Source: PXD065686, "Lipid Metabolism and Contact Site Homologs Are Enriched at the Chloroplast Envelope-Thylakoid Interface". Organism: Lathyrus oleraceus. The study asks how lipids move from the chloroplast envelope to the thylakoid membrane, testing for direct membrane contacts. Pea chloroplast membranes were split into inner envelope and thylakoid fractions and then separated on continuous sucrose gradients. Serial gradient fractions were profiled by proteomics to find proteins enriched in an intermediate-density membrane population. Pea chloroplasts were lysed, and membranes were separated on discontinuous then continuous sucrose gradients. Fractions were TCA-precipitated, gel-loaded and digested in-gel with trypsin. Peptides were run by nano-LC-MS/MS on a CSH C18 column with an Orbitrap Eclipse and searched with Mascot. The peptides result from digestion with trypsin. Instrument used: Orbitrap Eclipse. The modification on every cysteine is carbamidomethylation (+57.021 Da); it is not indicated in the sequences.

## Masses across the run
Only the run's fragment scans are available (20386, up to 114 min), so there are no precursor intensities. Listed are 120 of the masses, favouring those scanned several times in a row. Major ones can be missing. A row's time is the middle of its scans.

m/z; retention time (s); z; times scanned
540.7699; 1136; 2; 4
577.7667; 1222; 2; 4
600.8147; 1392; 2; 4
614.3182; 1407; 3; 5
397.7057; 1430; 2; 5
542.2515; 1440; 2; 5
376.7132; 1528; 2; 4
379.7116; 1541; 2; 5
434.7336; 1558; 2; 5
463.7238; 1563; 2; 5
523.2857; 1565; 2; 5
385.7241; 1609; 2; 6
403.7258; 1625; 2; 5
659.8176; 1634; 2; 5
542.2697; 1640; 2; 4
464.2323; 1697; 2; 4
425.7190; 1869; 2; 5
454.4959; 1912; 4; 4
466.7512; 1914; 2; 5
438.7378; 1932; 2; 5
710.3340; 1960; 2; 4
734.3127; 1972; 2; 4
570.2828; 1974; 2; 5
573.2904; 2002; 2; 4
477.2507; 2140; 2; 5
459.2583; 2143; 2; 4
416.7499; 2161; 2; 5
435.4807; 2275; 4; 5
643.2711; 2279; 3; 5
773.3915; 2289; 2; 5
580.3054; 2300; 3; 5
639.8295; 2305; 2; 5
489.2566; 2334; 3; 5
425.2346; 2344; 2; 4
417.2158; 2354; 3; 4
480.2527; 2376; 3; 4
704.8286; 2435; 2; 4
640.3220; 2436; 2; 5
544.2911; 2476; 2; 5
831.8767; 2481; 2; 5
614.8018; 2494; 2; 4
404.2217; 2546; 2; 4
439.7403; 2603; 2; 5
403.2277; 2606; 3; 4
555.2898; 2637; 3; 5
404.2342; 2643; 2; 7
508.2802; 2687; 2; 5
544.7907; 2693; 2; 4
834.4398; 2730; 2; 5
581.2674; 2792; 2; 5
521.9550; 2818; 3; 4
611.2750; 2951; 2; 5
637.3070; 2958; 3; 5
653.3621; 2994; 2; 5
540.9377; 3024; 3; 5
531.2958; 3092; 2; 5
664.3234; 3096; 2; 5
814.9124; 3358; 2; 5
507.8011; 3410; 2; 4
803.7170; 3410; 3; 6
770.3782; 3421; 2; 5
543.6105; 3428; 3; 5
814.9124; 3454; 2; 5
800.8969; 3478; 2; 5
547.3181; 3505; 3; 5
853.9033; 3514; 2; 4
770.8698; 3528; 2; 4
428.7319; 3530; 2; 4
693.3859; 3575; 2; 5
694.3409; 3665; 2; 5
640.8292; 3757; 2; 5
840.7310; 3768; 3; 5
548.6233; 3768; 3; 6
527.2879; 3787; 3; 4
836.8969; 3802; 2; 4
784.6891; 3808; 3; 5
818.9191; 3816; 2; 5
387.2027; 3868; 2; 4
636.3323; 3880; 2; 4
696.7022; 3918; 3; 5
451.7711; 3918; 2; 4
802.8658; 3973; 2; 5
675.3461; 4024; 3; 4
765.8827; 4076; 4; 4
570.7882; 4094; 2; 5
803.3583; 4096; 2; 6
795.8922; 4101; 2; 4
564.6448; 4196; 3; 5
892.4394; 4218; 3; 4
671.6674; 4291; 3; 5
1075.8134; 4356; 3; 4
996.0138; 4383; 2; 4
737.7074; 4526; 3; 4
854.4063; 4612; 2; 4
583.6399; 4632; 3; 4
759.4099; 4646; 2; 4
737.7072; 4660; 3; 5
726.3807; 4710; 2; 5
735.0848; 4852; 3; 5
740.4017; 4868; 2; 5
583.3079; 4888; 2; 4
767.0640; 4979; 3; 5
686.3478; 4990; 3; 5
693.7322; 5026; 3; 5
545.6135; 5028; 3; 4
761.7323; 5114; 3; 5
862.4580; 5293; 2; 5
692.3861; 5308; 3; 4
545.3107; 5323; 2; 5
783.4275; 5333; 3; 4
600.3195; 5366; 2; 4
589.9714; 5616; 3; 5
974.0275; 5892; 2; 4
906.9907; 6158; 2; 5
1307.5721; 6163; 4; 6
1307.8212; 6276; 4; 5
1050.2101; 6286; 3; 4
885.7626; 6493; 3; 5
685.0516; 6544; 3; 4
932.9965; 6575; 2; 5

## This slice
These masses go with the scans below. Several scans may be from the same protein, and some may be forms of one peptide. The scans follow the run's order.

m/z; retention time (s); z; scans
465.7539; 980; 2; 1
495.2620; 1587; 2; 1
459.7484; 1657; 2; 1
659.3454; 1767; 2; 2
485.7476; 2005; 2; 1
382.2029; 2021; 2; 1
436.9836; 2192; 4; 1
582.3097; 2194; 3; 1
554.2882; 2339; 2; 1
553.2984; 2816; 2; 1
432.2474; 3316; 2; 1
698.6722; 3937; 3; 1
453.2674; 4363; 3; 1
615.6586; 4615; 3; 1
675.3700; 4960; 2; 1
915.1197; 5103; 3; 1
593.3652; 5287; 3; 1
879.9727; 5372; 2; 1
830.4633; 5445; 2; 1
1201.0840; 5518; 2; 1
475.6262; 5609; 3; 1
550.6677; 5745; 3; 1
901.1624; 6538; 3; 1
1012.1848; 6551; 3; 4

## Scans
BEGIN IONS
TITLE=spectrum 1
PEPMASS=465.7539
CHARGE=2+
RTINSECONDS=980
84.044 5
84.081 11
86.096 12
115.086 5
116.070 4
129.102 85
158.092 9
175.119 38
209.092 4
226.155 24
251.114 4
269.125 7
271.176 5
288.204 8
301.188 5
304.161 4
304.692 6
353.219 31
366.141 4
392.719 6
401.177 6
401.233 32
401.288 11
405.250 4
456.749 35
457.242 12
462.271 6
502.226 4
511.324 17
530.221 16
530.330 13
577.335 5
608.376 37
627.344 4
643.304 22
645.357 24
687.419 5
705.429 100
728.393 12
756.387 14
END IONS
Match: ERDELLR
Estimated confidence: almost certain
Protein: Peptidoglycan binding-like domain-containing protein (KIW84_063795, A0A9D4WB05)
Peak labels: y1+ (175.119); parent-H2O++ (456.749); y6++ (401.233); y5+ (645.357); b5+ (643.304); b4+ (530.221); b6+ (756.387); y4+ (530.330); parent-NH3++ (457.242); Imm-L/I (86.096); a6+ (728.393); y3+ (401.288); y1-NH3+ (158.092); y2+ (288.204); b2-NH3+ (269.125); b3+ (401.177); y6-NH3++ (392.719); Imm-E-H2O (84.044); y2-NH3+ (271.176); y5-H2O+ (627.344); a4+ (502.226)

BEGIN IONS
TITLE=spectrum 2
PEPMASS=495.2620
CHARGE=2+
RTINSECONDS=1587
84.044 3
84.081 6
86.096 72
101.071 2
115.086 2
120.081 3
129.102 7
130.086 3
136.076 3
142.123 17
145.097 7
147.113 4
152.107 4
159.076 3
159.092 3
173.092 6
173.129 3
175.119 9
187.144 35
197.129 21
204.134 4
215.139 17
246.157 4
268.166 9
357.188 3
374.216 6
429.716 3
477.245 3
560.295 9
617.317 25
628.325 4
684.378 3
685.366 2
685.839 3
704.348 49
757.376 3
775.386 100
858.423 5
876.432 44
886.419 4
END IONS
Match: ITASGWQAR
Estimated confidence: almost certain
Protein: Peptide deformylase (KIW84_077053, A0A9D4VZQ5)
Peak labels: y7+ (775.386); Imm-L/I (86.096); y6+ (704.348); y8+ (876.432); a2+ (187.144); y5+ (617.317); b2-H2O+ (197.129); b2+ (215.139); y1+ (175.119); b3-H2O+ (268.166); y4+ (560.295); int(TA-CO) (145.097); y3+ (374.216); int(TA) (173.092); y8-H2O+ (858.423); y2+ (246.157); y7-H2O+ (757.376); Imm-Q-NH3 (84.044); Imm-W (159.092); y8-H2O++ (429.716); y3-NH3+ (357.188); int(AS) (159.076); Imm-Q (101.071)

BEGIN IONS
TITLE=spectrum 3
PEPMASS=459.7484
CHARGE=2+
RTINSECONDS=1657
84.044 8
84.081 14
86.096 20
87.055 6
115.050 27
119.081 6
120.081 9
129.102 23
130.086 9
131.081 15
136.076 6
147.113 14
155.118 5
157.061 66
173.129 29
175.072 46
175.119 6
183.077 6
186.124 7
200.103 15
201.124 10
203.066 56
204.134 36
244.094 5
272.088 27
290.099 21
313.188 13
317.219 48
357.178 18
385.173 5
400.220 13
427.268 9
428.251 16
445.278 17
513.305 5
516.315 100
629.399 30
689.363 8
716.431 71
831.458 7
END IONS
Match: SN[+0.9840]SLAQLGK
Estimated confidence: almost certain
Protein: Fructose-bisphosphate aldolase 2, chloroplastic (Q01517)
Peak labels: y5+ (516.315); y7+ (716.431); b2+ (203.066); y3+ (317.219); a2+ (175.072); y2+ (204.134); y6+ (629.399); int(SL-CO) (173.129); b3-H2O+ (272.088); y1-H2O+ (129.102); b3+ (290.099); Imm-L/I (86.096); y4+ (445.278); y4-NH3+ (428.251); int(AQ) (200.103); Imm-K-NH3 (84.081); y1+ (147.113); int(SLAQ) (400.220); int(LAQ) (313.188); int(SL) (201.124); y1-NH3+ (130.086); y4-H2O+ (427.268); Imm-Q-NH3 (84.044); y8+ (831.458); y2-H2O+ (186.124); b4-H2O+ (385.173)

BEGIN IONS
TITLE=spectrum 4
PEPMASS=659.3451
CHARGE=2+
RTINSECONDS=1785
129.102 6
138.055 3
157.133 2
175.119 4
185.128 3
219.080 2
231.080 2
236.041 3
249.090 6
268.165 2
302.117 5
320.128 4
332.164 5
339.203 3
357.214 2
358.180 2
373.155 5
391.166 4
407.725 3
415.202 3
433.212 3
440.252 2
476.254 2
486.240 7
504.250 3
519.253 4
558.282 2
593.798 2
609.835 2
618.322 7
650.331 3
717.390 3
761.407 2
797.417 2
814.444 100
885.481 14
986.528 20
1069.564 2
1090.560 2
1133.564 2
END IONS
Match: IAM[+15.9949]TAPVVTNER
Estimated confidence: almost certain
Protein: SOUL heme-binding family protein (KIW84_076631, A0A9D4VYD1)
Peak labels: y7+ (814.444); y9+ (986.528); y8+ (885.481); b5-H2O+ (486.240); y5+ (618.322); int(M[+15.9949]T) (249.090); int(AM[+15.9949]T-H2O) (302.117); b3+ (332.164); y4+ (519.253); int(AM[+15.9949]T) (320.128); int(AM[+15.9949]TA) (391.166); y1+ (175.119); b4-H2O+ (415.202); b5+ (504.250); y7++ (407.725); b4+ (433.212); b2+ (185.128); y6+ (717.390); int(M[+15.9949]T-H2O) (231.080); a2+ (157.133); y7-NH3+ (797.417); int(AM[+15.9949]) (219.080); b3-CH4SO+ (268.165); y10-H2O++ (558.282); a5+ (476.254); b5-CH4SO+ (440.252); y11-H2O++ (593.798); y10+ (1133.564); y10-CH4SO+ (1069.564)

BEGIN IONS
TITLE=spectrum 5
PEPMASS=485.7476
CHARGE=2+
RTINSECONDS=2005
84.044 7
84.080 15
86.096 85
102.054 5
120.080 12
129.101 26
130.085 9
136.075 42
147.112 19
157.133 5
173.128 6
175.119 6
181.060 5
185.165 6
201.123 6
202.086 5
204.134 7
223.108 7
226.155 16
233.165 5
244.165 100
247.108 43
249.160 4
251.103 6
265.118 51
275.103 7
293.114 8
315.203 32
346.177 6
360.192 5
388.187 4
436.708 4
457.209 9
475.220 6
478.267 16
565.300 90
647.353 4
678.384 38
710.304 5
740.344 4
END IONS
Match: EYISYAPK
Estimated confidence: almost certain
Protein: Peptide deformylase (KIW84_077053, A0A9D4VZQ5)
Peak labels: y2+ (244.165); y5+ (565.300); Imm-L/I (86.096); a2+ (265.118); Imm-Y (136.075); y6+ (678.384); y3+ (315.203); y1-H2O+ (129.101); y1+ (147.112); y4+ (478.267); y2-H2O+ (226.155); Imm-K-NH3 (84.080); y1-NH3+ (130.085); b2+ (293.114); int(SY-CO) (223.108); b2-H2O+ (275.103); Imm-E-H2O (84.044); int(IS-CO) (173.128); b4-H2O+ (475.220); int(IS) (201.123); int(SY) (251.103); a1+ (102.054); b3-H2O+ (388.187)

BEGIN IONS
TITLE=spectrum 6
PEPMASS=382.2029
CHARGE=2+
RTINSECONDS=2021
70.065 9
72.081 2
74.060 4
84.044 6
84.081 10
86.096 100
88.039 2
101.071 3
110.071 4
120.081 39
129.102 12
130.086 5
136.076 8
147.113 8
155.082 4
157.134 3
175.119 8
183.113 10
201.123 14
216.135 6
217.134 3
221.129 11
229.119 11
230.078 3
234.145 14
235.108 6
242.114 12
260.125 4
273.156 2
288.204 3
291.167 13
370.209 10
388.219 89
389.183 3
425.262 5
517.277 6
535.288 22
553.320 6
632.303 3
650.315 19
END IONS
Match: IDFPGSK
Estimated confidence: almost certain
Protein: Plasma membrane-associated cation-binding protein 1 (KIW84_014233, A0A9D5BM68)
Peak labels: Imm-L/I (86.096); y4+ (388.219); Imm-F (120.081); y5+ (535.288); y6+ (650.315); a2+ (201.123); y2+ (234.145); y3+ (291.167); y1-H2O+ (129.102); int(PGS) (242.114); b2+ (229.119); Imm-K-NH3 (84.081); y4-H2O+ (370.209); Imm-P (70.065); y1+ (147.113); y5-H2O+ (517.277); y2-H2O+ (216.135); y1-NH3+ (130.086); int(PG) (155.082); y6-H2O+ (632.303); int(FPGS) (389.183); Imm-D (88.039); y3-H2O+ (273.156)

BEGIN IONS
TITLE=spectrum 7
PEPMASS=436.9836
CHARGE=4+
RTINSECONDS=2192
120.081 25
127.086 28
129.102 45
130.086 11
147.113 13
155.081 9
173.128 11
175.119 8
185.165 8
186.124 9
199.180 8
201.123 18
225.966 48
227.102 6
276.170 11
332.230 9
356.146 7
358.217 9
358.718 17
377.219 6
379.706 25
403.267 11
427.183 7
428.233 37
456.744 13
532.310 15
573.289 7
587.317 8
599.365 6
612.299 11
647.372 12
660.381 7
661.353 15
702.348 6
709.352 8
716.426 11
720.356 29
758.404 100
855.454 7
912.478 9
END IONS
Match: FKTVEDLGPPEEAGKK
Estimated confidence: almost certain
Protein: PsbP domain-containing protein 1 (KIW84_030677, A0A9D5AUA0)
Peak labels: y7+ (758.404); y1-H2O+ (129.102); y8++ (428.233); b6+ (720.356); int(GP-CO) (127.086); Imm-F (120.081); y7++ (379.706); int(TV) (201.123); y6+ (661.353); y5+ (532.310); y9++ (456.744); y1+ (147.113); b2+ (276.170); int(PEEAGK) (612.299); y4+ (403.267); int(TV-CO) (173.128); y1-NH3+ (130.086); int(GK) (186.124); int(GP) (155.081); y3+ (332.230); y9+ (912.478); b5-H2O+ (587.317); int(PEEA) (427.183); int(PEE) (356.146); y8+ (855.454); int(PE) (227.102); b3+ (377.219); b6-H2O+ (702.348)

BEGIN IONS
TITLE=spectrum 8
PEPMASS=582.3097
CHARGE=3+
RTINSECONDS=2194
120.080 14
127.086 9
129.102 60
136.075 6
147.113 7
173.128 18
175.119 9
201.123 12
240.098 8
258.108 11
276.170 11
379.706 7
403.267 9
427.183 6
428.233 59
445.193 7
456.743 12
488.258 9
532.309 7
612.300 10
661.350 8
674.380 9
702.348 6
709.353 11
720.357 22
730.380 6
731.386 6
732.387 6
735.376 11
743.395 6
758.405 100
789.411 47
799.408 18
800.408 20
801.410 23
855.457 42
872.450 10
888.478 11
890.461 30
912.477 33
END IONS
Same neutral mass as scan 7, at another charge and at about the same time. The peaks in common include scan 7's y5+, y6+, y7+, y7++, y8+, y8++, y9+ and y9++.
Match: FKTVEDLGPPEEAGKK
Estimated confidence: almost certain
Protein: PsbP domain-containing protein 1 (KIW84_030677, A0A9D5AUA0)
Peak labels: y7+ (758.405); y1-H2O+ (129.102); y8++ (428.233); y8+ (855.457); y9+ (912.477); b8+ (890.461); b6+ (720.357); int(TV-CO) (173.128); Imm-F (120.080); y9++ (456.743); int(TV) (201.123); b2+ (276.170); int(EAG) (258.108); y14++ (735.376); int(PEEAGK) (612.300); b8-H2O+ (872.450); y4+ (403.267); int(EAG-H2O) (240.098); y6+ (661.350); y5+ (532.309); y7++ (379.706); y1+ (147.113); int(TVED) (445.193); int(PEEA) (427.183); b6-H2O+ (702.348)

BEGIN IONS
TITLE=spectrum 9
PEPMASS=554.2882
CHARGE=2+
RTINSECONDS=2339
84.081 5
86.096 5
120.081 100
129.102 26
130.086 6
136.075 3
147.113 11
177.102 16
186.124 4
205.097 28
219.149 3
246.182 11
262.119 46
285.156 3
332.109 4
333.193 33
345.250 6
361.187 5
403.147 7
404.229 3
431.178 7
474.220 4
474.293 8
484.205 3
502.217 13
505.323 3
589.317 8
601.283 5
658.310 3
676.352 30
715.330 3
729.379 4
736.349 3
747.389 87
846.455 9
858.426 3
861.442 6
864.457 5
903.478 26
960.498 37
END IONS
Match: FGGVASDEVVK
Estimated confidence: almost certain
Protein: SOUL heme-binding family protein (KIW84_076631, A0A9D4VYD1)
Peak labels: Imm-F (120.081); y7+ (747.389); b3+ (262.119); y10+ (960.498); a4+ (333.193); y6+ (676.352); b2+ (205.097); y9+ (903.478); y1-H2O+ (129.102); a2+ (177.102); y2+ (246.182); y1+ (147.113); y8+ (846.455); y4+ (474.293); y5+ (589.317); int(ASDE) (403.147); int(SDEV) (431.178); y1-NH3+ (130.086); y3+ (345.250); b4+ (361.187); Imm-K-NH3 (84.081); y7-H2O+ (729.379); int(SDE) (332.109); int(GGVA) (285.156)

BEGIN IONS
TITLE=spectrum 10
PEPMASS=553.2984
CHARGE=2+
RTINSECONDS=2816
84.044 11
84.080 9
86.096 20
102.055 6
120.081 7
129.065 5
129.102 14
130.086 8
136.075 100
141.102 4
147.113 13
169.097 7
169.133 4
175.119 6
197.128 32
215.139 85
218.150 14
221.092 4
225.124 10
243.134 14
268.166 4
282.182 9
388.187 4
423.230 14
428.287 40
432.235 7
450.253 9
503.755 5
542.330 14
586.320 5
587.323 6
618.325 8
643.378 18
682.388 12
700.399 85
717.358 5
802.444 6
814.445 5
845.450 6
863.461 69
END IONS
Match: ELYGTNPLAK
Estimated confidence: almost certain
Protein: glutathione transferase (KIW84_060029, A0A9D4W087)
Peak labels: Imm-Y (136.075); a2+ (215.139); y7+ (700.399); y8+ (863.461); y4+ (428.287); Imm-L/I (86.096); y6+ (643.378); y8-H2O++ (423.230); b2+ (243.134); y5+ (542.330); y1-H2O+ (129.102); y2+ (218.150); y1+ (147.113); y7-H2O+ (682.388); Imm-E-H2O (84.044); b2-H2O+ (225.124); int(PLA) (282.182); Imm-K-NH3 (84.080); y1-NH3+ (130.086); y8++ (432.235); a1+ (102.055); y8-H2O+ (845.450); int(YG) (221.092); b3-H2O+ (388.187)

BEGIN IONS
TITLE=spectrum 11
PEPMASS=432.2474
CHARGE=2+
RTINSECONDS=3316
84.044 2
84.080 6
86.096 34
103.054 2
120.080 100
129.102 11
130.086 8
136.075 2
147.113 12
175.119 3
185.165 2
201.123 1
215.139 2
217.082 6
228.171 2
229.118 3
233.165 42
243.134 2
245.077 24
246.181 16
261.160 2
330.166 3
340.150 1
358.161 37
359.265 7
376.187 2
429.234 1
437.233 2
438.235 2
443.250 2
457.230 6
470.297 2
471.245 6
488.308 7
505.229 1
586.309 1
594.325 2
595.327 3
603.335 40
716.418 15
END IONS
Match: FIDELVK
Estimated confidence: almost certain
Protein: Plasma membrane-associated cation-binding protein 1 (KIW84_014233, A0A9D5BM68)
Peak labels: Imm-F (120.080); a2+ (233.165); y5+ (603.335); int(IDE) (358.161); Imm-L/I (86.096); int(DE) (245.077); y2+ (246.181); y6+ (716.418); y1+ (147.113); y1-H2O+ (129.102); y1-NH3+ (130.086); y4+ (488.308); y3+ (359.265); Imm-K-NH3 (84.080); int(IDEL) (471.245); int(DELV) (457.230); int(DE-CO) (217.082); int(ID) (229.118); b2+ (261.160); int(EL) (243.134); int(EL-CO) (215.139); y4-H2O+ (470.297); y2-H2O+ (228.171); Imm-E-H2O (84.044); b3+ (376.187); y5-NH3+ (586.309); b4+ (505.229); int(IDE-H2O) (340.150); int(ID-CO) (201.123)

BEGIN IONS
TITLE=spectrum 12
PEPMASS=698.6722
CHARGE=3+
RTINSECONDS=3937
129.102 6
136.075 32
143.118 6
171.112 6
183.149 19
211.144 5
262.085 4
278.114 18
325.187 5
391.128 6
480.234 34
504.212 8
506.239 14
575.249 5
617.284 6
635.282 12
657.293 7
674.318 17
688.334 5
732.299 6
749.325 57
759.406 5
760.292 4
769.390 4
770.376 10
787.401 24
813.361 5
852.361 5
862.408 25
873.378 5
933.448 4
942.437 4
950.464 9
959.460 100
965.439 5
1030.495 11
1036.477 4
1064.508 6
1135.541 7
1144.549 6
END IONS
Match: VALNM[+15.9949]EIYNAPINECQAK
Estimated confidence: almost certain
Protein: DUF7781 domain-containing protein (KIW84_040646, A0A9D5AQ22)
Peak labels: y8+ (959.460); y6+ (749.325); y8++ (480.234); Imm-Y (136.075); y7+ (862.408); b7+ (787.401); int(PI-CO) (183.149); int(YN) (278.114); b6+ (674.318); y4+ (506.239); y5+ (635.282); y9+ (1030.495); b7-NH3+ (770.376); b8+ (950.464); int(LNM[+15.9949]E) (504.212); b6-NH3+ (657.293); b10+ (1135.541); b2+ (171.112); y1-H2O+ (129.102); y10+ (1144.549); int(NM[+15.9949]E) (391.128); a2+ (143.118); y6-NH3+ (732.299); b9+ (1064.508); int(PI) (211.144); int(PIN) (325.187); a7+ (759.406); b7-H2O+ (769.390); int(NM[+15.9949]) (262.085); y8-NH3+ (942.437)

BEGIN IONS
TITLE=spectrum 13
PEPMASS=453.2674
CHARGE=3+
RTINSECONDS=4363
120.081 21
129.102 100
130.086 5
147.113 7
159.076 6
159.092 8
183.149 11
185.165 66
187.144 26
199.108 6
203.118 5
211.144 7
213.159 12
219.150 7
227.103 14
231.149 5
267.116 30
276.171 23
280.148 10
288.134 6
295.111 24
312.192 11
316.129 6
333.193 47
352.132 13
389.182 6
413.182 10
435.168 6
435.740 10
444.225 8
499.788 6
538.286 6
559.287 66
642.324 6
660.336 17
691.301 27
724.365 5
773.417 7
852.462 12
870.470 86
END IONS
Match: LVFKPLTPEWK
Estimated confidence: almost certain
Protein: DUF7781 domain-containing protein (KIW84_040646, A0A9D5AQ22)
Peak labels: y1-H2O+ (129.102); y7+ (870.470); y4+ (559.287); a2+ (185.165); y2+ (333.193); int(FK) (276.171); Imm-F (120.081); y5+ (660.336); int(PE) (227.103); b2+ (213.159); y7-H2O+ (852.462); int(PL-CO) (183.149); int(PLT) (312.192); y7++ (435.740); int(PEW) (413.182); y4++ (280.148); y3-H2O+ (444.225); Imm-W (159.092); int(PL) (211.144); y1+ (147.113); y6+ (773.417); y8++ (499.788); int(EW-CO) (288.134); y5-H2O+ (642.324); int(TP) (199.108); int(PLTPE) (538.286); int(EW) (316.129); int(PLTPEW) (724.365); y1-NH3+ (130.086)

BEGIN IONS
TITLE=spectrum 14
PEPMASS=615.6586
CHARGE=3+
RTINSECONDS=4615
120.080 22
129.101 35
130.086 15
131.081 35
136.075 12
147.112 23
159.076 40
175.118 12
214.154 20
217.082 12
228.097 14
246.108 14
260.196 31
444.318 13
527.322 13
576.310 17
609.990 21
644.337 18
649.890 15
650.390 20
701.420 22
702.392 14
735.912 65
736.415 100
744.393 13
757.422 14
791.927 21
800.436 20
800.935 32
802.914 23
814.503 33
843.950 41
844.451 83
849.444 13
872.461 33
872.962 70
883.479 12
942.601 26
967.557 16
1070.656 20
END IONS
Match: TGSEGDEVQKLQEALLK
Estimated confidence: almost certain
Protein: Peptidoglycan binding-like domain-containing protein (KIW84_063795, A0A9D4WB05)
Peak labels: y13++ iso1 (736.415); y13++ (735.912); y15++ (843.950); b2+ (159.076); y1-H2O+ (129.101); a2+ (131.081); y7+ (814.503); y16++ (872.461); y14++ iso1 (800.935); y2+ (260.196); y8+ (942.601); y1+ (147.112); y6+ (701.420); parent-NH3+++ (609.990); y14-NH3++ (791.927); y14++ (800.436); y11++ iso1 (650.390); y9+ (1070.656); y1-NH3+ (130.086); y11++ (649.890); b3+ (246.108); b3-H2O+ (228.097); y4+ (444.318); y9-NH3++ (527.322); int(SE) (217.082)

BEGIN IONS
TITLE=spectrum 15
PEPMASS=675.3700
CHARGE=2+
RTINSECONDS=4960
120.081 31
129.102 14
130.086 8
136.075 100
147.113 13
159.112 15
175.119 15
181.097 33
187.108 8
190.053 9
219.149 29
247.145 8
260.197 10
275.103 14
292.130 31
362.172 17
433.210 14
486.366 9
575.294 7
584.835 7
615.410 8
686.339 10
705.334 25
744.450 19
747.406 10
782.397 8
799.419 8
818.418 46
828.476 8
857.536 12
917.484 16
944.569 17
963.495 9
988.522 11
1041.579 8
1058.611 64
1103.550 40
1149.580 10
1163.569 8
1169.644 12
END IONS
Match: YQNSLEELLIK
Estimated confidence: almost certain
Protein: methionine--tRNA ligase (KIW84_066352, A0A9D4WFJ1)
Peak labels: Imm-Y (136.075); y9+ (1058.611); b2+ (292.130); y6+ (744.450); y8+ (944.569); b2-NH3+ (275.103); y1-H2O+ (129.102); y1+ (147.113); y10-NH3+ (1169.644); y7+ (857.536); y2+ (260.197); y4+ (486.366); y9-NH3+ (1041.579); y1-NH3+ (130.086); y5+ (615.410); y10-H2O++ (584.835)

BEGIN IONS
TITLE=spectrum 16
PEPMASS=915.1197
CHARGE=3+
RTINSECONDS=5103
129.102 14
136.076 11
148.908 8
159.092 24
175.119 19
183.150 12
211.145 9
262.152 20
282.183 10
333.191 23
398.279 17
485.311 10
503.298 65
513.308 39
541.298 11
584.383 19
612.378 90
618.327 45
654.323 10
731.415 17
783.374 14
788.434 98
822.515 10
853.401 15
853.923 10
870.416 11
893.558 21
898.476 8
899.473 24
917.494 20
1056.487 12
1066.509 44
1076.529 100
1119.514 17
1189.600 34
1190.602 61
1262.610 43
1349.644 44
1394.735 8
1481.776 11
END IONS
Match: VDKGLVPLAGSNNESWCQGLDGLASR
Estimated confidence: almost certain
Protein: Fructose-bisphosphate aldolase 2, chloroplastic (Q01517)
Peak labels: y10+ (1076.529); y8+ (788.434); b6+ (612.378); y5+ (503.298); y6+ (618.327); y12+ (1349.644); y20++ (1066.509); y11+ (1262.610); b5+ (513.308); y9-NH3+ (899.473); Imm-W (159.092); y3+ (333.191); b9+ (893.558); y2+ (262.152); a6+ (584.383); y1+ (175.119); y7+ (731.415); int(KGLV) (398.279); int(PL-CO) (183.150); b15+ (1481.776); a5+ (485.311); int(PLA) (282.183); b8+ (822.515); int(PL) (211.145); y9-H2O+ (898.476); b14+ (1394.735)

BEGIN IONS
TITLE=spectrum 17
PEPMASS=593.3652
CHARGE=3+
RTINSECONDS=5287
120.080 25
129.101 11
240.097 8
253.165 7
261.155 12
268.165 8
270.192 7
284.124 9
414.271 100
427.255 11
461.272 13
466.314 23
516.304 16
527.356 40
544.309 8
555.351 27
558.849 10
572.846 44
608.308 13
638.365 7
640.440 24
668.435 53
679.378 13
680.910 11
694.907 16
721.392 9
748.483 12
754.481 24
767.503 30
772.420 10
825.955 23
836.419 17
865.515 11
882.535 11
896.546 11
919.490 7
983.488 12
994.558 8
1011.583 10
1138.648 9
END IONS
Match: KIVDVLVEQNIIPGIK
Estimated confidence: almost certain
Protein: Fructose-bisphosphate aldolase 2, chloroplastic (Q01517)
Peak labels: y4+ (414.271); b6+ (668.435); y5+ (527.356); b7+ (767.503); b5+ (555.351); y6+ (640.440); y7+ (754.481); y8+ (882.535); b8+ (896.546); y8-NH3+ (865.515); y1-H2O+ (129.101); int(IVDV) (427.255); y9+ (1011.583); b10+ (1138.648); int(IPG) (268.165); y9-NH3+ (994.558)
Probably co-isolated: LRPVPGKPADLPFFDLM[+15.9949]SIGGK, 4+, precursor 593.58. Ions: y3+ (261.155); b2+ (270.192); y5+ (461.272); b4+ (466.314); y6+ (608.308); y7+ (721.392); b7+ (748.483); y8+ (836.419); y9+ (983.488)

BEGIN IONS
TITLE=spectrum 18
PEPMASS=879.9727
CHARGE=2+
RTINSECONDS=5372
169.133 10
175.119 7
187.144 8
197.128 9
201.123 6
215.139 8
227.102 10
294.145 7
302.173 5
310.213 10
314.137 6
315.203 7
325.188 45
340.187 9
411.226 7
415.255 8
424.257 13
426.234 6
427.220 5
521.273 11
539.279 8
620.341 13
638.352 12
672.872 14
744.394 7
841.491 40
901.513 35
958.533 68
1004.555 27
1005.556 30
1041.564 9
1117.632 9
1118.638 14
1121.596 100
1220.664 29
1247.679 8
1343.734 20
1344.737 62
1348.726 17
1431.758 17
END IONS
Match: [+42.0106]-ATPVQVYGPALSTAVSR
Estimated confidence: highly likely
Protein: glutathione transferase (KIW84_060029, A0A9D4W087)
Peak labels: y11+ (1121.596); y10+ (958.533); int(PVQ) (325.188); y9+ (901.513); y12+ (1220.664); y13+ (1348.726); int(PVQV) (424.257); y6+ (620.341); b6+ (638.352); b5-H2O+ (521.273); int(PV-CO) (169.133); int(PV) (197.128); b5+ (539.279); y1+ (175.119); b3-H2O+ (294.145); b4+ (411.226); int(LS) (201.123); int(TPVQ) (426.234); int(LST) (302.173)

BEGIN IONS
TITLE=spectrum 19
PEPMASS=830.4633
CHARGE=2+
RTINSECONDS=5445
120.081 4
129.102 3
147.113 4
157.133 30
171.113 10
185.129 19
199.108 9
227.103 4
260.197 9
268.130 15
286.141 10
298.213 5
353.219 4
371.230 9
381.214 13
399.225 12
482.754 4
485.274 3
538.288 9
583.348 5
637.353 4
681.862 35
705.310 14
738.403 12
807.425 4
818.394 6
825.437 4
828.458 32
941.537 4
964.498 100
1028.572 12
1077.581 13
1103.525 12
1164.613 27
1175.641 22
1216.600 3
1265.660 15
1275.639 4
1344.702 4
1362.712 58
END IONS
Match: AIIPTSLPETVYDIK
Estimated confidence: almost certain
Protein: Uncharacterized protein (KIW84_041558, A0A9D4XBU1)
Peak labels: y8+ (964.498); y12+ (1362.712); y12++ (681.862); a2+ (157.133); y10+ (1164.613); b2+ (185.129); y11+ (1265.660); int(PTS-H2O) (268.130); int(PETVYD) (705.310); y9+ (1077.581); int(IPTS) (399.225); y6+ (738.403); int(PTS) (286.141); int(PT-CO) (171.113); y2+ (260.197); y4+ (538.288); int(PT) (199.108); b3+ (298.213); b6+ (583.348); y1+ (147.113); y12-H2O+ (1344.702); y5+ (637.353); y8++ (482.754); int(PE) (227.103); y1-H2O+ (129.102)

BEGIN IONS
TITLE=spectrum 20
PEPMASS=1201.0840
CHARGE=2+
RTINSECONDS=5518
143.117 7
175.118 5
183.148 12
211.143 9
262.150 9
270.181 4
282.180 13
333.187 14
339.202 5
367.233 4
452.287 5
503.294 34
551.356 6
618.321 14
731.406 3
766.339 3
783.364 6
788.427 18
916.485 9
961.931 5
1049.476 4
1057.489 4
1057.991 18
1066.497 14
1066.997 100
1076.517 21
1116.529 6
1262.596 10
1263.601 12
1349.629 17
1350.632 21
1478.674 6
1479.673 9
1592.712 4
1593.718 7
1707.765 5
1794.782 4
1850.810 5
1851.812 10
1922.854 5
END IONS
Against scan 16, the neutral mass is about 342.18 Da lighter. The peaks in common include that scan's y5+, y6+, y7+, y8+, y10+, y11+, y12+ and y20++.
Match: GLVPLAGSNNESWCQGLDGLASR
Estimated confidence: almost certain
Protein: Fructose-bisphosphate aldolase 2, chloroplastic (Q01517)
Peak labels: y5+ (503.294); y10+ (1076.517); y12+ iso1 (1350.632); y20-NH3++ (1057.991); y8+ (788.427); y12+ (1349.629); y20++ (1066.497); y3+ (333.187); y6+ (618.321); int(PLA) (282.180); int(PL-CO) (183.148); y11+ iso1 (1263.601); y17+ iso1 (1851.812); y11+ (1262.596); y2+ (262.150); y9+ (916.485); y13+ iso1 (1479.673); int(PL) (211.143); a2+ (143.117); y14+ iso1 (1593.718); b6+ (551.356); y13+ (1478.674); int(PLAG) (339.202); y1+ (175.118); y17+ (1850.810); b3+ (270.181); y14+ (1592.712); y20-H2O++ (1057.489); b4+ (367.233); y7+ (731.406)

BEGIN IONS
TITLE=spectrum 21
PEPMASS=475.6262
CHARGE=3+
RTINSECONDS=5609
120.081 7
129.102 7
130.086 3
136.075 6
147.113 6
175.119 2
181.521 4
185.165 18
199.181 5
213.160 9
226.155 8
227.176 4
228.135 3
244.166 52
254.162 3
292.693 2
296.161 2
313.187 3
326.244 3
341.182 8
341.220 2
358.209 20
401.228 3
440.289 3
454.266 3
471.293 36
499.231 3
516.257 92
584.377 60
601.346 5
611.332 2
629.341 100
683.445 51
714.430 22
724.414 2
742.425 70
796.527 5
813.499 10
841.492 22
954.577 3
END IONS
Match: RPFDLLVILNPK
Estimated confidence: almost certain
Protein: Peptide deformylase (KIW84_077053, A0A9D4VZQ5)
Peak labels: b5+ (629.341); b4+ (516.257); b6+ (742.425); y5+ (584.377); y2+ (244.166); y6+ (683.445); y4+ (471.293); a6+ (714.430); b7+ (841.492); y3+ (358.209); int(LV-CO) (185.165); a7+ (813.499); int(LV) (213.160); y3-NH3+ (341.182); y2-H2O+ (226.155); y1-H2O+ (129.102); Imm-F (120.081); y1+ (147.113); a5+ (601.346); y7+ (796.527); int(LL-CO) (199.181); int(LL) (227.176); b4-NH3+ (499.231); y4-NH3+ (454.266); int(VILN) (440.289); int(LLV) (326.244); y1-NH3+ (130.086); b8+ (954.577); int(LN) (228.135); b3+ (401.228); b2+ (254.162); y5++ (292.693); int(ILN) (341.220); b5-H2O+ (611.332); b6-H2O+ (724.414)

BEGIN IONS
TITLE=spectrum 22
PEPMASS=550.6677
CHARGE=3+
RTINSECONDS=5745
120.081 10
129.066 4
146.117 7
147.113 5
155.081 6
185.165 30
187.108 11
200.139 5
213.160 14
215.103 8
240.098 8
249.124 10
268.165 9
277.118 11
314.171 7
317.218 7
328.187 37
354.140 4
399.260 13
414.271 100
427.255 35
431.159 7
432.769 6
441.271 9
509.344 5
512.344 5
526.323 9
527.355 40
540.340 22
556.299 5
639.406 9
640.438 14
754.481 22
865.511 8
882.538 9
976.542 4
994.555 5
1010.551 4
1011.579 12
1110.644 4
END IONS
Against scan 17, the neutral mass is about 128.09 Da lighter. The peaks in common include scan 17's y4+, y5+, y6+, y7+, y8+ and y9+. Moved by the same mass: that scan's b5+ to 427.255 (b4+ here), b6+ to 540.340 (b5+ here), b7+ to 639.406 (b6+ here), b10+ to 1010.551 (b9+ here).
Match: IVDVLVEQNIIPGIK
Estimated confidence: almost certain
Protein: Fructose-bisphosphate aldolase 2, chloroplastic (Q01517)
Peak labels: y4+ (414.271); y5+ (527.355); b3+ (328.187); b4+ (427.255); a2+ (185.165); y7+ (754.481); b5+ (540.340); b2+ (213.160); y6+ (640.438); a4+ (399.260); y9+ (1011.579); int(VD-CO) (187.108); int(IPG) (268.165); b6+ (639.406); y8+ (882.538); int(VLVE) (441.271); y8-NH3+ (865.511); int(VD) (215.103); int(VDV) (314.171); y3+ (317.218); int(PG) (155.081); y1+ (147.113); a5+ (512.344); y9-NH3+ (994.555); y10+ (1110.644); b9+ (1010.551)

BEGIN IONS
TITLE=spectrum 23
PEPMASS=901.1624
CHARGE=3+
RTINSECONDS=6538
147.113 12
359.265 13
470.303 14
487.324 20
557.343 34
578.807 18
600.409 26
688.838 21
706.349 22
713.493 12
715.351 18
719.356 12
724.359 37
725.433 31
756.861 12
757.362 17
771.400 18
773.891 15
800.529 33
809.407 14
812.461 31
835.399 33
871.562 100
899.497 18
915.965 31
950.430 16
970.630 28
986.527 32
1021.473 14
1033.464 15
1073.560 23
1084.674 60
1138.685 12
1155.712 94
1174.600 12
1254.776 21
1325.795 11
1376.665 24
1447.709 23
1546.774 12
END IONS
Match: RILSSPASSSSTSDAVANVASLLQVLK
Estimated confidence: almost certain
Protein: Peptidoglycan binding-like domain-containing protein (KIW84_063795, A0A9D4WB05)
Peak labels: y8+ (871.562); y11+ (1155.712); y10+ (1084.674); b15++ (724.359); b5+ (557.343); y7+ (800.529); b10+ (986.527); b8+ (812.461); b7+ (725.433); b19++ (915.965); y9+ (970.630); y5+ (600.409); b14+ (1376.665); b15+ (1447.709); b11+ (1073.560); y12+ (1254.776); b14++ (688.838); y4+ (487.324); b12-H2O++ (578.807); b15-H2O++ (715.351); b9+ (899.497); b16++ (773.891); b17++ (809.407); y3+ (359.265); y11-NH3+ (1138.685); b12+ (1174.600); b16+ (1546.774); y1+ (147.113); y6+ (713.493)

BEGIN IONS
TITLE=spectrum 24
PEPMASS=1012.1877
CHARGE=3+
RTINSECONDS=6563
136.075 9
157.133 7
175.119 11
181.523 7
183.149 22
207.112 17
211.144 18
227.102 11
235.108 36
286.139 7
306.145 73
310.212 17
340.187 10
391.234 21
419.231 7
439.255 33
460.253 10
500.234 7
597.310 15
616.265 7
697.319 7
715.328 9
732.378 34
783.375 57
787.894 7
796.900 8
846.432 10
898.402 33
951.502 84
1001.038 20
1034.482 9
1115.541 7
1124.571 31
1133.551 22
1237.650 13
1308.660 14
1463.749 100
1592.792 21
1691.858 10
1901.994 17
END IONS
Match: YAAISQDN[+0.9840]GLVPIVEPEILLDGEHGIDR
Estimated confidence: more likely than not
Other possibilities: YAAISQ[+0.9840]DNGLVPIVEPEILLDGEHGIDR [less likely]
Positional isomers that this scan does not fully resolve.
Protein: Fructose-bisphosphate aldolase 2, chloroplastic (Q01517)
Peak labels (best match): y13+ (1463.749); y17++ (951.502); b3+ (306.145); y7+ (783.375); b2+ (235.108); y13++ (732.378); int(PIVE) (439.255); y8+ (898.402); y10+ (1124.571); b11+ (1133.551); int(PI-CO) (183.149); a4+ (391.234); y14+ (1592.792); y18++ (1001.038); int(PI) (211.144); int(LVP) (310.212); a2+ (207.112); y17+ (1901.994); y5+ (597.310); y24++ (1308.660); y11+ (1237.650); int(EP) (227.102); y1+ (175.119); y15+ (1691.858); y4+ (460.253); y15++ (846.432); int(PEI) (340.187); b10+ (1034.482); Imm-Y (136.075); y14++ (796.900); y14-H2O++ (787.894); b11-H2O+ (1115.541); int(N[+0.9840]GL) (286.139); b4+ (419.231)

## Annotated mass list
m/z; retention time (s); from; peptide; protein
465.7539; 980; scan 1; ERDELLR; Peptidoglycan binding-like domain-containing protein (A0A9D4WB05)
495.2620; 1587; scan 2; ITASGWQAR; Peptide deformylase (A0A9D4VZQ5)
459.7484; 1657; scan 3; SN[+0.9840]SLAQLGK; Fructose-bisphosphate aldolase 2, chloroplastic (Q01517)
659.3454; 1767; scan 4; IAM[+15.9949]TAPVVTNER; SOUL heme-binding family protein (A0A9D4VYD1)
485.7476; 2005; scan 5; EYISYAPK; Peptide deformylase (A0A9D4VZQ5)
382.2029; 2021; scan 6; IDFPGSK; Plasma membrane-associated cation-binding protein 1 (A0A9D5BM68)
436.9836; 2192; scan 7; FKTVEDLGPPEEAGKK; PsbP domain-containing protein 1 (A0A9D5AUA0)
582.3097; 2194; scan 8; FKTVEDLGPPEEAGKK; PsbP domain-containing protein 1 (A0A9D5AUA0)
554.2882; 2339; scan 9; FGGVASDEVVK; SOUL heme-binding family protein (A0A9D4VYD1)
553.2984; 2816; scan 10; ELYGTNPLAK; glutathione transferase (A0A9D4W087)
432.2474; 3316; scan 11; FIDELVK; Plasma membrane-associated cation-binding protein 1 (A0A9D5BM68)
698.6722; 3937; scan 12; VALNM[+15.9949]EIYNAPINECQAK; DUF7781 domain-containing protein (A0A9D5AQ22)
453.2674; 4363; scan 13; LVFKPLTPEWK; DUF7781 domain-containing protein (A0A9D5AQ22)
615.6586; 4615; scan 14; TGSEGDEVQKLQEALLK; Peptidoglycan binding-like domain-containing protein (A0A9D4WB05)
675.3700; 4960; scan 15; YQNSLEELLIK; methionine--tRNA ligase (A0A9D4WFJ1)
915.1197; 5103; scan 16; VDKGLVPLAGSNNESWCQGLDGLASR; Fructose-bisphosphate aldolase 2, chloroplastic (Q01517)
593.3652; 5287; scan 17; KIVDVLVEQNIIPGIK; Fructose-bisphosphate aldolase 2, chloroplastic (Q01517)
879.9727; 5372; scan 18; [+42.0106]-ATPVQVYGPALSTAVSR; glutathione transferase (A0A9D4W087)
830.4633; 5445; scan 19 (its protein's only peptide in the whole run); AIIPTSLPETVYDIK; Uncharacterized protein (A0A9D4XBU1) (rests on one peptide)
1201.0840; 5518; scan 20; GLVPLAGSNNESWCQGLDGLASR; Fructose-bisphosphate aldolase 2, chloroplastic (Q01517)
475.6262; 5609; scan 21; RPFDLLVILNPK; Peptide deformylase (A0A9D4VZQ5)
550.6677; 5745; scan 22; IVDVLVEQNIIPGIK; Fructose-bisphosphate aldolase 2, chloroplastic (Q01517)
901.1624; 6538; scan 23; RILSSPASSSSTSDAVANVASLLQVLK; Peptidoglycan binding-like domain-containing protein (A0A9D4WB05)
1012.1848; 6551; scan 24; YAAISQDN[+0.9840]GLVPIVEPEILLDGEHGIDR (site uncertain); Fructose-bisphosphate aldolase 2, chloroplastic (Q01517)

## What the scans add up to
- Scans 1, 14 and 23: 3 peptides of Peptidoglycan binding-like domain-containing protein (KIW84_063795, A0A9D4WB05). These scans cover residues 79-85, 100-126 and 180-196 of its 390 residues.
- Scans 2, 5 and 21: 3 peptides of Peptide deformylase (KIW84_077053, A0A9D4VZQ5). These scans cover residues 138-145, 154-165 and 210-218 of its 261 residues.
- Scans 3, 16, 17, 20, 22 and 24: 6 peptides of Fructose-bisphosphate aldolase 2, chloroplastic (Q01517). These scans cover residues 83-124, 163-190 and 321-329 of its 349 residues.
- Scans 4 and 9: 2 peptides of SOUL heme-binding family protein (KIW84_076631, A0A9D4VYD1). These scans cover residues 118-129 and 172-182 of its 227 residues.
- Scans 6 and 11: 2 peptides of Plasma membrane-associated cation-binding protein 1 (KIW84_014233, A0A9D5BM68). These scans cover residues 88-101 of its 209 residues.
- Scans 10 and 18: 2 peptides of glutathione transferase (KIW84_060029, A0A9D4W087). These scans cover residues 2-18 and 87-96 of its 220 residues.
- Scans 12 and 13: 2 peptides of DUF7781 domain-containing protein (KIW84_040646, A0A9D5AQ22). These scans cover residues 39-67 of its 187 residues.